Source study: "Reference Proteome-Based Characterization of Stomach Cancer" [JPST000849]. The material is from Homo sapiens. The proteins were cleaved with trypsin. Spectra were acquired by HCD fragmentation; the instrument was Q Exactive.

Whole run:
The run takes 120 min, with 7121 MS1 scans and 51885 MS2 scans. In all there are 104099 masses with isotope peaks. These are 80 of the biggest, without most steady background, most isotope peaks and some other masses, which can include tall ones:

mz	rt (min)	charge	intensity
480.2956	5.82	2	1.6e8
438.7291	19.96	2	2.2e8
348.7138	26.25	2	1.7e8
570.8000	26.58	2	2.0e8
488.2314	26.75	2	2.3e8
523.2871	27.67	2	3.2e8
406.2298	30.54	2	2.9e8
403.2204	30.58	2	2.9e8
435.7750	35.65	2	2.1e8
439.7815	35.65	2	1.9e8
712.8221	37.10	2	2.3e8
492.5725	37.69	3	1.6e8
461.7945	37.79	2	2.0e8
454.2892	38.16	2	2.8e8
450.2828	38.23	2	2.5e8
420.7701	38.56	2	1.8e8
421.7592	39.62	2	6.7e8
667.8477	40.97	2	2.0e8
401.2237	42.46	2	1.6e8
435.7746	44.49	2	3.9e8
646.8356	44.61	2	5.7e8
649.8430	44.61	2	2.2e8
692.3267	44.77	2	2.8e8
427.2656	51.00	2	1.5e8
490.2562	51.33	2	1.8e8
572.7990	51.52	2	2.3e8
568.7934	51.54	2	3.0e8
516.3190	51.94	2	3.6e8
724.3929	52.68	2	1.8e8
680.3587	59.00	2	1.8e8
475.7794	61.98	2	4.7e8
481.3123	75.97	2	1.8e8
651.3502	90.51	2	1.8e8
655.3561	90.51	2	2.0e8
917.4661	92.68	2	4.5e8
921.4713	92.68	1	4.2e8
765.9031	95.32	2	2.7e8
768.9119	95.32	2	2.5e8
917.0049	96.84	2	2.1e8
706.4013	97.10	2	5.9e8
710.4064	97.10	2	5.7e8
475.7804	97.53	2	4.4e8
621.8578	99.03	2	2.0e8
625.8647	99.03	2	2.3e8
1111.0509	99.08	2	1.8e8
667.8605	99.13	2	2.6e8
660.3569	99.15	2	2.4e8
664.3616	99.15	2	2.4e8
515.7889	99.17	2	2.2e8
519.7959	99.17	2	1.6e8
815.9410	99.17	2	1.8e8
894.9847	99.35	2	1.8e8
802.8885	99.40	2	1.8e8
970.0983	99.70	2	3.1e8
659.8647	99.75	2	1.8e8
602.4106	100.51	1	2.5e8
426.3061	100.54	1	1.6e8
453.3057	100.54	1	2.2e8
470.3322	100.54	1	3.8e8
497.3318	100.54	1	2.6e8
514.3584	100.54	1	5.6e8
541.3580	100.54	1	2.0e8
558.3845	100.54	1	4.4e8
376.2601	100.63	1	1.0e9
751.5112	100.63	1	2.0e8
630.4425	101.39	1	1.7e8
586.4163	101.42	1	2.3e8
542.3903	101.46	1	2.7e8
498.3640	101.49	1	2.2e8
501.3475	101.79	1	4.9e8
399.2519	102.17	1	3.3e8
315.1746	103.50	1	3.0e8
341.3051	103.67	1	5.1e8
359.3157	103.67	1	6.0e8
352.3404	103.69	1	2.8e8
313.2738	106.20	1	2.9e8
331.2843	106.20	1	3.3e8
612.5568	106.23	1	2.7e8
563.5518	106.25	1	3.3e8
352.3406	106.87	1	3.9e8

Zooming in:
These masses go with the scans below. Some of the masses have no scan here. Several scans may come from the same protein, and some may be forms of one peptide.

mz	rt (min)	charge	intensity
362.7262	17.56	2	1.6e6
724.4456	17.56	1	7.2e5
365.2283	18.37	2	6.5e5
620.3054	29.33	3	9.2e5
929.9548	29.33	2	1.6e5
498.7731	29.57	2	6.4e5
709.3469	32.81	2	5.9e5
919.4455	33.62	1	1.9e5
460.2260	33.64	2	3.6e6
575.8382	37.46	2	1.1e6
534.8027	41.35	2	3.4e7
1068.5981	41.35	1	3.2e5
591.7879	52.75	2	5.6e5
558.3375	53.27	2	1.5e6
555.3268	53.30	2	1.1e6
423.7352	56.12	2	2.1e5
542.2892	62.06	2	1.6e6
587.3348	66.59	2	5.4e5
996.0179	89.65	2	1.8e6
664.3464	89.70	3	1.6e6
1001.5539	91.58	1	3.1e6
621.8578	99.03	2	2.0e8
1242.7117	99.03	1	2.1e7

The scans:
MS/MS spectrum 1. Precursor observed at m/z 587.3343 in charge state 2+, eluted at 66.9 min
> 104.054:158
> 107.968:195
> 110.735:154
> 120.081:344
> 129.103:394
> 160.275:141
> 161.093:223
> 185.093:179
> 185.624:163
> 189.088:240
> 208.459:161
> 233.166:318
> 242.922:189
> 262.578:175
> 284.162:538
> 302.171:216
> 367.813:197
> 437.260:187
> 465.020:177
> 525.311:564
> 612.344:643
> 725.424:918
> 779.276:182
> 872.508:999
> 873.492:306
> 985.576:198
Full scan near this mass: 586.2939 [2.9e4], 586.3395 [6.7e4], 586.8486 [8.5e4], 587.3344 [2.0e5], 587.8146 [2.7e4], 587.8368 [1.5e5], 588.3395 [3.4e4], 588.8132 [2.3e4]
ID: STIFISPSSVK(+8.01)
ID confidence: 99%
Fragment matches: y5 525.311, y6 612.344, y7 725.424, y8 872.508, y9 985.576, b2 189.088, b3 302.171, b3-H2O 284.162, a2 161.093, int(SP) 185.093, F immonium 120.081

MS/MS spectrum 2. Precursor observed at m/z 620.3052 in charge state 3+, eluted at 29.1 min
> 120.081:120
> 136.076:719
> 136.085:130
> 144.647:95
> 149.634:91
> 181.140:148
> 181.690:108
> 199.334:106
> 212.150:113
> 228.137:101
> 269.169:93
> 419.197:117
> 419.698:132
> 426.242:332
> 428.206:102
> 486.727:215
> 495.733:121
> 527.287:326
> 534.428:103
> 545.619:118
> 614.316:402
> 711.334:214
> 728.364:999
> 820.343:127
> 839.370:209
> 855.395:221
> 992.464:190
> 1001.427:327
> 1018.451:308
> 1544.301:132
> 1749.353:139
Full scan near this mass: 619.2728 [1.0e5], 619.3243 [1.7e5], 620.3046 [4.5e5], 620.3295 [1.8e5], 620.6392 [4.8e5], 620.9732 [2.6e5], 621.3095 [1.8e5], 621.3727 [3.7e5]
ID: QSLTHGSSGYINSTGSTR(+6.02)
ID confidence: 90%
Fragment matches: y1 181.140, y4 426.242, y5 527.287, y6 614.316, y7 728.364, b7 711.334, b9 855.395, b9 2+ 428.206, b10 1018.451, b9-H2O 2+ 419.197, b10-NH3 1001.427, Y immonium 136.076

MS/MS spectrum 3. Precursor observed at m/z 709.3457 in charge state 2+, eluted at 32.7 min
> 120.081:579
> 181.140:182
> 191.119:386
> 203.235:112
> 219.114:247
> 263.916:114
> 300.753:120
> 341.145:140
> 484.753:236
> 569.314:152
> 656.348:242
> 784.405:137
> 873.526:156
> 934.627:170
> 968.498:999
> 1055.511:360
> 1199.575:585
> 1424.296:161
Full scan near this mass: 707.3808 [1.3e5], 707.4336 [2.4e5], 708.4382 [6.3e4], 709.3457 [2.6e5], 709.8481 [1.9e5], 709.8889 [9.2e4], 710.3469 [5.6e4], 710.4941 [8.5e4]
ID: FAGSSPSQSSMVAR(+6.02)
ID confidence: 99%
Fragment matches: y1 181.140, y5 569.314, y6 656.348, y7 784.405, y9 968.498, y9 2+ 484.753, y10 1055.511, y12 1199.575, b2 219.114, a2 191.119, F immonium 120.081

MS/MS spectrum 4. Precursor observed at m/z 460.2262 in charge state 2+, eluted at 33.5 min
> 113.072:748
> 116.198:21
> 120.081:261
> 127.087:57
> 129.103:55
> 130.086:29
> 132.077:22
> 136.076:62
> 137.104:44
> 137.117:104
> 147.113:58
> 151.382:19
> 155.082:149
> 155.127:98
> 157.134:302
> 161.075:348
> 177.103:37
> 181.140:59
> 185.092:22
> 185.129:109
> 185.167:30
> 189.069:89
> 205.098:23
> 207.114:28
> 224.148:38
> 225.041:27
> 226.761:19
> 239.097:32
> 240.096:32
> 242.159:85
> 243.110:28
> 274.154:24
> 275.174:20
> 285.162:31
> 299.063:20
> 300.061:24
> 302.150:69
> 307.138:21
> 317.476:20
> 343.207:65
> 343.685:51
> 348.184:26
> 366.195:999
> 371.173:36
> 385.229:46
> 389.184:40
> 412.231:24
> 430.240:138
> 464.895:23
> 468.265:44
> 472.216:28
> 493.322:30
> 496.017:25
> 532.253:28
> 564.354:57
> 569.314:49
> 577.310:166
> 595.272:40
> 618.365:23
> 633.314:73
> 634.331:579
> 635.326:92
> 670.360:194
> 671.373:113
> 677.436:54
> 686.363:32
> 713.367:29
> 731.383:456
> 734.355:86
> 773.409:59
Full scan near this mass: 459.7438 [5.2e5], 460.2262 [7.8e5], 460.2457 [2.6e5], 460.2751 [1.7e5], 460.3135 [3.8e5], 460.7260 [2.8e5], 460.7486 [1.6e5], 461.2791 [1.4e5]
ID: GMPGFSTSK(+8.01)
ID confidence: 99%
Fragment matches: y1 155.127, y2 242.159, y3 343.207, y4 430.240, y5 577.310, y6 634.331, y7 731.383, y7 2+ 366.195, b2 189.069, y1-H2O 137.117, y2-H2O 224.148, y4-H2O 412.231, y7-H2O 713.367, a2 161.075, int(PG-CO) 127.087, int(PG) 155.082, int(GF-CO) 177.103, int(GF) 205.098, int(PGF) 302.150, int(PGFS) 389.184, F immonium 120.081

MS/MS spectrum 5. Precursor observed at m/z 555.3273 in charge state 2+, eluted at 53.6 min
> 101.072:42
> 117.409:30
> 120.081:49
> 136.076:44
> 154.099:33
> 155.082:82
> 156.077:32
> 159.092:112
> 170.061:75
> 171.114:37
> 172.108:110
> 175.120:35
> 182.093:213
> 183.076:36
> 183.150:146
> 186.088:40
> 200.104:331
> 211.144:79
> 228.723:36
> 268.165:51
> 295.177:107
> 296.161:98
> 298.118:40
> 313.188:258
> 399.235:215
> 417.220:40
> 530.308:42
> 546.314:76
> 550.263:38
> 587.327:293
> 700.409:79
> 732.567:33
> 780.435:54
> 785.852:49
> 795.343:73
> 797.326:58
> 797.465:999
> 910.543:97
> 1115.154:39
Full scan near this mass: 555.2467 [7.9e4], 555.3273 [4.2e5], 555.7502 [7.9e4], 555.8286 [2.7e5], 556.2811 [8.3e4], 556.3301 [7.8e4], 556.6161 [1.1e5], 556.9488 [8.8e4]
ID: QAIPIGLQNR
ID confidence: 99%
Fragment matches: y1 175.120, y3 417.220, y4 530.308, y5 587.327, y6 700.409, y7 797.465, y7 2+ 399.235, y8 910.543, b2 200.104, b3 313.188, y7-NH3 780.435, b2-H2O 182.093, b2-NH3 183.076, b3-H2O 295.177, b3-NH3 296.161, a1 101.072, a2 172.108, p-H2O 2+ 546.314, int(IG) 171.114, int(IP-CO) 183.150, int(IP) 211.144, int(PIG) 268.165

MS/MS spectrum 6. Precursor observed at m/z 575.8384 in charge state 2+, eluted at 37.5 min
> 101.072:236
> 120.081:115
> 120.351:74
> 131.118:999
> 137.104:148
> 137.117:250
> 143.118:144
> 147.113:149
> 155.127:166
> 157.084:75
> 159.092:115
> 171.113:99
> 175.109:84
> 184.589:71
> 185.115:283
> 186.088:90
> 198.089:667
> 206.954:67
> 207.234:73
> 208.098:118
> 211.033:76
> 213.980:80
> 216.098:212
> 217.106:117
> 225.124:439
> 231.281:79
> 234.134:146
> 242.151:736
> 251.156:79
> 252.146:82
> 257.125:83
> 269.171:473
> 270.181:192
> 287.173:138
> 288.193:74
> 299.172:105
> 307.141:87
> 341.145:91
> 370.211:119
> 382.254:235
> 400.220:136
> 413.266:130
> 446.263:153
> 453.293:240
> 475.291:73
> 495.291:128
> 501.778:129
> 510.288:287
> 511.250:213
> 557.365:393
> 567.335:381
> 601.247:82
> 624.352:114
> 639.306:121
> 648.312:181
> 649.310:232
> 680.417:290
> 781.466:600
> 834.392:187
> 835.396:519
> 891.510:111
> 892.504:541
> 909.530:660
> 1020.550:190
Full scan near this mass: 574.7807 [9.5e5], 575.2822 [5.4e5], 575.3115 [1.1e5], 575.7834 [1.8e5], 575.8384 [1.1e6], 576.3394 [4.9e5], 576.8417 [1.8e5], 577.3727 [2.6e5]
ID: LQQTLNALNK(+8.01)
ID confidence: 99%
Fragment matches: y1 155.127, y2 269.171, y3 382.254, y4 453.293, y5 567.335, y6 680.417, y7 781.466, y8 909.530, b2 242.151, b3 370.211, y1-H2O 137.117, y2-NH3 252.146, y8-H2O 891.510, y8-NH3 892.504, y8-H2O 2+ 446.263, y9-NH3 1020.550, y9-H2O 2+ 510.288, b2-NH3 225.124, int(NA) 186.088, int(QQ) 257.125, int(LNA) 299.172, int(TLNA) 400.220, Q immonium 101.072

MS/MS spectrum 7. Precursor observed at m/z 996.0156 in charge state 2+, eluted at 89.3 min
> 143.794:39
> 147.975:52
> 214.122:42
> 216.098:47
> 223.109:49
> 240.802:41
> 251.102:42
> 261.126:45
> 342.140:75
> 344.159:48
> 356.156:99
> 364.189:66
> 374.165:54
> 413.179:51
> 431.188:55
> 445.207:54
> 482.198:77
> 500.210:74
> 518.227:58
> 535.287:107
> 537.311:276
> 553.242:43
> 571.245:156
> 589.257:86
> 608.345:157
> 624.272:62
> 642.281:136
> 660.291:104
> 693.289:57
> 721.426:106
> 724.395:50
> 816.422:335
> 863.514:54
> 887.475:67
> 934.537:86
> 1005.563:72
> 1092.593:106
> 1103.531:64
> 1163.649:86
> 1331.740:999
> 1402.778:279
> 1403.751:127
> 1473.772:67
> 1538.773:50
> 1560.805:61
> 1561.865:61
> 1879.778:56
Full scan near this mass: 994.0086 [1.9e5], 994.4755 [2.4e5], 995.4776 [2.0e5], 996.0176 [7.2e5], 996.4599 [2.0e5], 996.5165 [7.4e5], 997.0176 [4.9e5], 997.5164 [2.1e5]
ID: SGASGASAAPAASAAAALAPSATR(+6.02)
ID confidence: 99%
Fragment matches: y5 537.311, y6 608.345, y7 721.426, y9 863.514, y10 934.537, y11 1005.563, y12 1092.593, y13 1163.649, y15 1331.740, y16 1402.778, b3 216.098, b6 431.188, b7 518.227, b8 589.257, b9 660.291, b5-H2O 342.140, b6-H2O 413.179, b7-H2O 500.210, b8-H2O 571.245, b9-H2O 642.281

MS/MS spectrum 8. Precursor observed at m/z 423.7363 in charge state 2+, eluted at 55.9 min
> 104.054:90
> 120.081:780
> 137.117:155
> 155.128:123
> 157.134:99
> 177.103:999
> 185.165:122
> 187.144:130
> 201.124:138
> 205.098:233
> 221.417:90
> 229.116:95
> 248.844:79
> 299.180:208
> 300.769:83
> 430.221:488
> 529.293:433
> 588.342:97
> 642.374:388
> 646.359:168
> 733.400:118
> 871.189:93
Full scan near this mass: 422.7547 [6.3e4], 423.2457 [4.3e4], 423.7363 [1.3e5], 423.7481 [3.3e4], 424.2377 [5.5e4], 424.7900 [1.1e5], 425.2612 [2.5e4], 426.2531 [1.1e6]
ID: GFLVMGSK(+8.01)
ID confidence: 99%
Fragment matches: y1 155.128, y3 299.180, y4 430.221, y5 529.293, y6 642.374, b2 205.098, y1-H2O 137.117, a2 177.103, M immonium 104.054, F immonium 120.081

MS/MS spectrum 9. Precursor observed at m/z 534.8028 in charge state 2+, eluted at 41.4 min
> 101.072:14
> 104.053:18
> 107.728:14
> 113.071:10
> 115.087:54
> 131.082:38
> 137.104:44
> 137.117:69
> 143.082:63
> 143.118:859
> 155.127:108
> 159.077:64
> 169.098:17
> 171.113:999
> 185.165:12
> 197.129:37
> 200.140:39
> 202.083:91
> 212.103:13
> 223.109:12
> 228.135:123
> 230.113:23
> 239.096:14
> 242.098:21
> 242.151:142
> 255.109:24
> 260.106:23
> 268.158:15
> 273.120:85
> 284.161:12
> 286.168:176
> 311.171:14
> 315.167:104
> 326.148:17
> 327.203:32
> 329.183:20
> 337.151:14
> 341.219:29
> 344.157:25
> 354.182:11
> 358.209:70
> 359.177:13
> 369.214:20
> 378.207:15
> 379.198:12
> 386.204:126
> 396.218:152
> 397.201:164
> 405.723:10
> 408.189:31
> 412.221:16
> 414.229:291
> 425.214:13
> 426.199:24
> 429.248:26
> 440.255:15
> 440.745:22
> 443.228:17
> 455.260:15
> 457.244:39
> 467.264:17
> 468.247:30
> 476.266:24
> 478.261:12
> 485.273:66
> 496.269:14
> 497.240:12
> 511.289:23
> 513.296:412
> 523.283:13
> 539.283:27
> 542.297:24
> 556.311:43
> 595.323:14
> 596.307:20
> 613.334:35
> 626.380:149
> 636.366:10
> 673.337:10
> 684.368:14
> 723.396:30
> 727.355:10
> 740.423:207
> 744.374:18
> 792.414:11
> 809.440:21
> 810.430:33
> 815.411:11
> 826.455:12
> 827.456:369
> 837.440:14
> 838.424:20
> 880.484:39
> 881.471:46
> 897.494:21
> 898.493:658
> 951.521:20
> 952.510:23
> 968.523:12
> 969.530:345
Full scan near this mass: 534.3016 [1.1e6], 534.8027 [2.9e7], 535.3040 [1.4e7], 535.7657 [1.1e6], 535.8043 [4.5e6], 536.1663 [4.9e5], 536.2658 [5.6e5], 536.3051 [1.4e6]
ID: VAASNIVQMK(+8.01)
ID confidence: 99%
Fragment matches: y1 155.127, y2 286.168, y3 414.229, y4 513.296, y5 626.380, y6 740.423, y7 827.456, y8 898.493, y9 969.530, y9 2+ 485.273, b2 171.113, b3 242.151, b4 329.183, b5 443.228, b6 556.311, y1-H2O 137.117, y2-H2O 268.158, y3-H2O 396.218, y3-NH3 397.201, y4-NH3 496.269, y6-NH3 723.396, y7-H2O 809.440, y7-NH3 810.430, y7-NH3 2+ 405.723, y8-H2O 880.484, y8-NH3 881.471, y8-H2O 2+ 440.745, y9-H2O 951.521, y9-NH3 952.510, y9-H2O 2+ 476.266, b4-H2O 311.171, b5-H2O 425.214, b5-NH3 426.199, b6-NH3 539.283, a2 143.118, int(AA-CO) 115.087, int(AS-CO) 131.082, int(AA) 143.082, int(AS) 159.077, int(NI-CO) 200.140, int(SN) 202.083, int(AAS-H2O) 212.103, int(NI) 228.135, int(AAS) 230.113, int(ASN-H2O) 255.109, int(QM) 260.106, int(ASN) 273.120, int(SNI) 315.167, int(NIV) 327.203, int(IVQ) 341.219, int(AASN) 344.157, int(VQM) 359.177, int(ASNI) 386.204, int(NIVQ) 455.260, Q immonium 101.072, M immonium 104.053

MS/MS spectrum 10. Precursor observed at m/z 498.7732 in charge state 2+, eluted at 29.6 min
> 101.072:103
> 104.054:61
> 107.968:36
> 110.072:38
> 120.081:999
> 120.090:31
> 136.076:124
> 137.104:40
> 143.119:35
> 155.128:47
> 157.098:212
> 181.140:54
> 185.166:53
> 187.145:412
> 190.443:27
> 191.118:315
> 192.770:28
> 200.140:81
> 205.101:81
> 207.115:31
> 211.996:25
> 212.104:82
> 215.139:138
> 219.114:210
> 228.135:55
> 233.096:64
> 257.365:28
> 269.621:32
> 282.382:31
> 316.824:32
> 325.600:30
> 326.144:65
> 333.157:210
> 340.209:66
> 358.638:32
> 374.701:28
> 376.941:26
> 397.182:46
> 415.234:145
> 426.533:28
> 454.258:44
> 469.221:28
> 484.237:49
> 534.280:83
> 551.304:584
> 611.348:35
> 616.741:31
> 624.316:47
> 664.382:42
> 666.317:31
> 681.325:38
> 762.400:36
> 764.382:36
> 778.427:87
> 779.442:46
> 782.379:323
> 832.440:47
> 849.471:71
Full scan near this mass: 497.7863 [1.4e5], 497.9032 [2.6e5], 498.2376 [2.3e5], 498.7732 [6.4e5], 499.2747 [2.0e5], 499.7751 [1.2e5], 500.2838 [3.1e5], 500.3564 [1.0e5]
ID: FANLPNNAK(+8.01)
ID confidence: 99%
Fragment matches: y1 155.128, y3 340.209, y4 454.258, y5 551.304, y6 664.382, y7 778.427, y8 849.471, b2 219.114, b3 333.157, y5-NH3 534.280, y8-NH3 832.440, a2 191.118, int(NL-CO) 200.140, int(PN) 212.104, int(NL) 228.135, int(PNNA) 397.182, F immonium 120.081

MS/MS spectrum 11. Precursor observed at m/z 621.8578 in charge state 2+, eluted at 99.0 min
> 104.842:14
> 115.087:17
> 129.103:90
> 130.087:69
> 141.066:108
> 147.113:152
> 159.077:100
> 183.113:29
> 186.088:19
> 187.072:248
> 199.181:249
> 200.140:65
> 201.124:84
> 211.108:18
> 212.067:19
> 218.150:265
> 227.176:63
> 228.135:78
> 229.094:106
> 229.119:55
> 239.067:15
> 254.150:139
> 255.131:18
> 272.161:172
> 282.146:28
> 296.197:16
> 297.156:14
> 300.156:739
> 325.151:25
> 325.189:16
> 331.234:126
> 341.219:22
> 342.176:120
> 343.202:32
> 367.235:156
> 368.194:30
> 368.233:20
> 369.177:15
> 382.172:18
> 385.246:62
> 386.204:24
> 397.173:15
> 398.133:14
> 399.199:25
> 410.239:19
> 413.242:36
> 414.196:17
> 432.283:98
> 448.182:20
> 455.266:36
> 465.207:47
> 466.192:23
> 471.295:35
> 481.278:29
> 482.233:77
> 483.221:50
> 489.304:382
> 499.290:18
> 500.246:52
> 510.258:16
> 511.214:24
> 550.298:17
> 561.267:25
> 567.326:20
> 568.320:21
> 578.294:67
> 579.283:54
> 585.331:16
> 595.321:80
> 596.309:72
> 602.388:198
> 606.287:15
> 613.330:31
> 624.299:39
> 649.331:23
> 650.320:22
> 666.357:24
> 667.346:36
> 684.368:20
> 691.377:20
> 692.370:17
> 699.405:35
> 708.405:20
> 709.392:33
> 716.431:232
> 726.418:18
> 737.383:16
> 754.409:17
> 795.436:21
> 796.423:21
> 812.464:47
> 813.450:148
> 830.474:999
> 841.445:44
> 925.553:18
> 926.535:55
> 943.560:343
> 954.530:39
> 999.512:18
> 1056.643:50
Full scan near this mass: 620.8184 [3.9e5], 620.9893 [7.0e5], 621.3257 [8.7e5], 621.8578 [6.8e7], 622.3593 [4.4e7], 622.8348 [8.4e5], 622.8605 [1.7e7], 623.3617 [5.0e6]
ID: ADLINNLGTIAK
ID confidence: 99%
Fragment matches: y1 147.113, y2 218.150, y3 331.234, y4 432.283, y5 489.304, y6 602.388, y7 716.431, y8 830.474, y9 943.560, y10 1056.643, b2 187.072, b3 300.156, b4 413.242, b7 754.409, y1-H2O 129.103, y1-NH3 130.087, y2-H2O 200.140, y2-NH3 201.124, y5-H2O 471.295, y7-NH3 699.405, y8-H2O 812.464, y8-NH3 813.450, y9-H2O 925.553, y9-NH3 926.535, b3-H2O 282.146, b5-NH3 510.258, b6-NH3 624.299, b7-NH3 737.383, a2 159.077, a3 272.161, a4 385.246, a7 726.418, int(LI-CO) 199.181, int(LI) 227.176, int(IN) 228.135, int(NN) 229.094, int(DL) 229.119, int(LIN) 341.219, int(INN) 342.176, int(NLGT) 386.204, int(NNLG) 399.199

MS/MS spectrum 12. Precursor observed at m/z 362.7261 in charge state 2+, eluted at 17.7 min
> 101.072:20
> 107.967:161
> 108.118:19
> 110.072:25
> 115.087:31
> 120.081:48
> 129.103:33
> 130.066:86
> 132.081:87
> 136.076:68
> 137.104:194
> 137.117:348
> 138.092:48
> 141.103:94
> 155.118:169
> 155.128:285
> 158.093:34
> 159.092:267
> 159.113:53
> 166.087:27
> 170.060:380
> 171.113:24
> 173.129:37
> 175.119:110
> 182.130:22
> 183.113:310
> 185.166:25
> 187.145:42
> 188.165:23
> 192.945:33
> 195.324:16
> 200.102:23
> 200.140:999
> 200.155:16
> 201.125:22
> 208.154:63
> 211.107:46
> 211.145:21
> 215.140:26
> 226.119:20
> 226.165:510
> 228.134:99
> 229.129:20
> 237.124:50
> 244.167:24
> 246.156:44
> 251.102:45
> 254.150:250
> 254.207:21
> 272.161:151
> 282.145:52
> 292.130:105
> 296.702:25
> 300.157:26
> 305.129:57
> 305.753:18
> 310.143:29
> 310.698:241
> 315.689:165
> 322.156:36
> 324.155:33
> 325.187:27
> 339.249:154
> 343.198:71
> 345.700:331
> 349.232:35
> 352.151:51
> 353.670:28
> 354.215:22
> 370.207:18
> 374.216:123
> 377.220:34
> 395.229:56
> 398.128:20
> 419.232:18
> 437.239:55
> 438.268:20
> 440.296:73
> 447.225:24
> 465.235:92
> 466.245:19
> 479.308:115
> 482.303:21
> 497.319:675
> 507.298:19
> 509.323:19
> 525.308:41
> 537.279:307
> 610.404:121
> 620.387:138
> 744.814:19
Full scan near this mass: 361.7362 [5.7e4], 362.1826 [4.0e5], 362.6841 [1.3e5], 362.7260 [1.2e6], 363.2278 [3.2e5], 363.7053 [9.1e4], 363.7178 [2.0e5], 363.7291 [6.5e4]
ID: NLGTIAK(+8.01)
ID confidence: 99%
Fragment matches: y1 155.128, y2 226.165, y3 339.249, y4 440.296, y5 497.319, y6 610.404, b2 228.134, y1-H2O 137.117, y2-H2O 208.154, y5-H2O 479.308, y6-H2O 2+ 296.702, b2-NH3 211.107, a2 200.140, p-NH3 2+ 354.215, int(LGT-H2O) 254.150, int(LGT) 272.161, int(GTIA) 343.198

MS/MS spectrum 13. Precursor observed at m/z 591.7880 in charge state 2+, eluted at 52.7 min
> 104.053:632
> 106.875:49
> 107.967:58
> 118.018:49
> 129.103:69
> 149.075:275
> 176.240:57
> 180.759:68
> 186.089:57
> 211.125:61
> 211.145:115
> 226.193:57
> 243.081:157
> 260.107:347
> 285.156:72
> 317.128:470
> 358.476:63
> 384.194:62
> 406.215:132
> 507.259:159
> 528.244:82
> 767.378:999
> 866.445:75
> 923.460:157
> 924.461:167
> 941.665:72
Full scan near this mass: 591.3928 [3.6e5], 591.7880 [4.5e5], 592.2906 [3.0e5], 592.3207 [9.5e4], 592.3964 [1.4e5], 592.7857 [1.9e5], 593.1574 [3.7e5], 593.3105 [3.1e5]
ID: MQGVPYTAGMK
ID confidence: 99%
Fragment matches: y4 406.215, y5 507.259, y7 767.378, y7 2+ 384.194, y8 866.445, y9 923.460, b2 260.107, b3 317.128, y1-H2O 129.103, b2-NH3 243.081, int(QG) 186.089, int(QGV) 285.156, M immonium 104.053, y9 isotope 924.461

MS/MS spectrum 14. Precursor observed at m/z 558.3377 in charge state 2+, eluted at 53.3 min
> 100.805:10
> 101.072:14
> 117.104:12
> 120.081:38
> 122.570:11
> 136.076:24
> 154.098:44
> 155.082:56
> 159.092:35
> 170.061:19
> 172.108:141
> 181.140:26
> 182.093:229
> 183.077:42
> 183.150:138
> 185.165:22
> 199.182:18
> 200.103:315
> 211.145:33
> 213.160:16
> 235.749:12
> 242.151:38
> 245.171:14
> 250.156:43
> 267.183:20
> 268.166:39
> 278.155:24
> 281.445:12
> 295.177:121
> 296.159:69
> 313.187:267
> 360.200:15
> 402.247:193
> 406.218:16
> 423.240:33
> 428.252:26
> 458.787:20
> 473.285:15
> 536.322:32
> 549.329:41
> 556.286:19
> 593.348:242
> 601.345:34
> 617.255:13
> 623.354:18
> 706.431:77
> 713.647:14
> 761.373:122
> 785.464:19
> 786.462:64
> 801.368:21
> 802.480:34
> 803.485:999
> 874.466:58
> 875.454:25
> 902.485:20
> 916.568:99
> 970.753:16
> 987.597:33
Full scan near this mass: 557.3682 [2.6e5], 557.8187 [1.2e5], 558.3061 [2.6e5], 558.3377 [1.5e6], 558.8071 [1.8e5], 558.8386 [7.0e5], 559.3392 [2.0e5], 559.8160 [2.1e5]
Relative to scan 5, the neutral mass is about 6.02 Da heavier. Shared peaks include scan 5's b2 and b3. Shifted by that mass: scan 5's y1 to 181.140, y3 to 423.240, y4 to 536.322, y5 to 593.348, y6 to 706.431.
ID: QAIPIGLQNR(+6.02)
ID confidence: 99%
Fragment matches: y1 181.140, y3 423.240, y4 536.322, y5 593.348, y6 706.431, y7 803.485, y7 2+ 402.247, y8 916.568, y8 2+ 458.787, y9 987.597, b2 200.103, b3 313.187, y2-NH3 278.155, y3-NH3 406.218, y7-NH3 786.462, b2-H2O 182.093, b2-NH3 183.077, b3-NH3 296.159, a1 101.072, a2 172.108, p-H2O 2+ 549.329, int(IP-CO) 183.150, int(IP) 211.145, int(LQ) 242.151, int(PIG) 268.166, int(PIGLQN) 623.354

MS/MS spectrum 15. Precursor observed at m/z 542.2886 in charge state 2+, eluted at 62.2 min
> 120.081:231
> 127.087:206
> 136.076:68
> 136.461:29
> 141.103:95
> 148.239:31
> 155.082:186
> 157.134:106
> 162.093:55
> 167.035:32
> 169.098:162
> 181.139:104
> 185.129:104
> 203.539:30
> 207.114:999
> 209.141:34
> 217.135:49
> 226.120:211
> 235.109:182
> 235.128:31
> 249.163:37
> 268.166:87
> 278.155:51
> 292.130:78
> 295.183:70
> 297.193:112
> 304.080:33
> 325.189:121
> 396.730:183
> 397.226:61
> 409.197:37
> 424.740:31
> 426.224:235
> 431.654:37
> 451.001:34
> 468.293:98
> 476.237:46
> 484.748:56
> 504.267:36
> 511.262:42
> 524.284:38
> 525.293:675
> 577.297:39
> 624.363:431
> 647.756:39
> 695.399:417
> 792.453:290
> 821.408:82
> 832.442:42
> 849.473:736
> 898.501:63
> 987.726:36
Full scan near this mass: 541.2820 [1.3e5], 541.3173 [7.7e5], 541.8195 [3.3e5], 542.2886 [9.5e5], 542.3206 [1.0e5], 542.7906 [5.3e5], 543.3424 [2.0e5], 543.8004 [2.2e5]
ID: SFGPAVVMNR(+6.02)
ID confidence: 99%
Fragment matches: y1 181.139, y2 295.183, y3 426.224, y4 525.293, y5 624.363, y6 695.399, y7 792.453, y7 2+ 396.730, y8 849.473, b2 235.109, b3 292.130, y2-NH3 278.155, y3-NH3 409.197, y8-NH3 832.442, a2 207.114, int(GP-CO) 127.087, int(PA-CO) 141.103, int(GP) 155.082, int(PA) 169.098, int(GPA) 226.120, int(PAV) 268.166, int(GPAV) 325.189, F immonium 120.081

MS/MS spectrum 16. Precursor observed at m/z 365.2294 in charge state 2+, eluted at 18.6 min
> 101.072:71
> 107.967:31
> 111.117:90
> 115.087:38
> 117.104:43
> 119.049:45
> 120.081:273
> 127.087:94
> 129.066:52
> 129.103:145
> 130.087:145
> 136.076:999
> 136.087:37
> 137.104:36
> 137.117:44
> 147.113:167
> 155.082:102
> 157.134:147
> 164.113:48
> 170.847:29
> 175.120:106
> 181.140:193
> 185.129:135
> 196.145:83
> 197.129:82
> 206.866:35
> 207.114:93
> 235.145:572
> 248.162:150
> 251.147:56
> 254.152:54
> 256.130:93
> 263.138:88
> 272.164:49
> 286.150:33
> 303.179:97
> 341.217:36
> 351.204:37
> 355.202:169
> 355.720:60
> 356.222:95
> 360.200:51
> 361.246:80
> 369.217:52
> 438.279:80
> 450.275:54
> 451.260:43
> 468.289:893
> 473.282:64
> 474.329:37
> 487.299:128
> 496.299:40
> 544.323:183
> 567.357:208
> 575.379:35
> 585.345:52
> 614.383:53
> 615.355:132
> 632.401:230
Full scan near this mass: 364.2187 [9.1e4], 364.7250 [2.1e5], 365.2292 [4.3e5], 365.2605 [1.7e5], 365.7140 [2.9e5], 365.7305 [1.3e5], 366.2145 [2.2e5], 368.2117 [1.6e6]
ID: PGTILTK
ID confidence: 99%
Fragment matches: y1 147.113, y2 248.162, y3 361.246, y4 474.329, y5 575.379, y6 632.401, b2 155.082, b3 256.130, b4 369.217, y1-H2O 129.103, y1-NH3 130.087, b4-H2O 351.204, a2 127.087, a4 341.217, p-H2O 2+ 356.222

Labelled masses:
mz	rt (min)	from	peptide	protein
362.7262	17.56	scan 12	NLGTIAK(+8.01)	HSP90AA1 (or a close relative)
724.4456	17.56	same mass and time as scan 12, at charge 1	NLGTIAK(+8.01)	HSP90AA1 (or a close relative)
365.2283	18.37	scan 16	PGTILTK	DDX23
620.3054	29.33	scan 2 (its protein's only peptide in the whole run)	QSLTHGSSGYINSTGSTR(+6.02)	COL17A1 (rests on one peptide)
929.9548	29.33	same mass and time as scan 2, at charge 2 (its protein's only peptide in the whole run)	QSLTHGSSGYINSTGSTR(+6.02)	COL17A1 (rests on one peptide)
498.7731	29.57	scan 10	FANLPNNAK(+8.01)	ASPSCR1
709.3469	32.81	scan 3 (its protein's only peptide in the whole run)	FAGSSPSQSSMVAR(+6.02)	IRAK1 (rests on one peptide)
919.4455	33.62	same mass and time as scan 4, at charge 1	GMPGFSTSK(+8.01)	IVD
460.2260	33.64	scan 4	GMPGFSTSK(+8.01)	IVD
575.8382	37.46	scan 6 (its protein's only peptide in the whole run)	LQQTLNALNK(+8.01)	IQGAP2 (rests on one peptide)
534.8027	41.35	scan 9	VAASNIVQMK(+8.01)	PSMB2
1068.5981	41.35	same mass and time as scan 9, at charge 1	VAASNIVQMK(+8.01)	PSMB2
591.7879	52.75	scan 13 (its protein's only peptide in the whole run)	MQGVPYTAGMK	ESRP2 (rests on one peptide)
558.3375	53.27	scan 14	QAIPIGLQNR(+6.02)	DDX23
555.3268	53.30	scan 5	QAIPIGLQNR	DDX23
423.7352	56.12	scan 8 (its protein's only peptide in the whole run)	GFLVMGSK(+8.01)	EPB41L1 (rests on one peptide)
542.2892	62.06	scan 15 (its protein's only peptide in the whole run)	SFGPAVVMNR(+6.02)	AQP5 (rests on one peptide)
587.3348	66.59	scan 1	STIFISPSSVK(+8.01)	ITPRID2
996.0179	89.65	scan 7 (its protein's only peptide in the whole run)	SGASGASAAPAASAAAALAPSATR(+6.02)	CENPV (rests on one peptide)
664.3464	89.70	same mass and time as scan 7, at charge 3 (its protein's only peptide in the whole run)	SGASGASAAPAASAAAALAPSATR(+6.02)	CENPV (rests on one peptide)
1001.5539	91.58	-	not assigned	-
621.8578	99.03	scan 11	ADLINNLGTIAK	HSP90AA1 (or a close relative)
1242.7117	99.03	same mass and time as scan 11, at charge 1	ADLINNLGTIAK	HSP90AA1 (or a close relative)

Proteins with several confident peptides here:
- Scans 5, 14 and 16: 2 peptides of Probable ATP-dependent RNA helicase DDX23 (DDX23, Q9BUQ8). These scans cover residues 420-429 and 805-811 of its 820 residues.
- Scans 11 and 12: 2 peptides of Heat shock protein HSP 90-alpha (HSP90AA1, P07900). These scans cover residues 101-112 of its 732 residues. Each could also come from a close relative.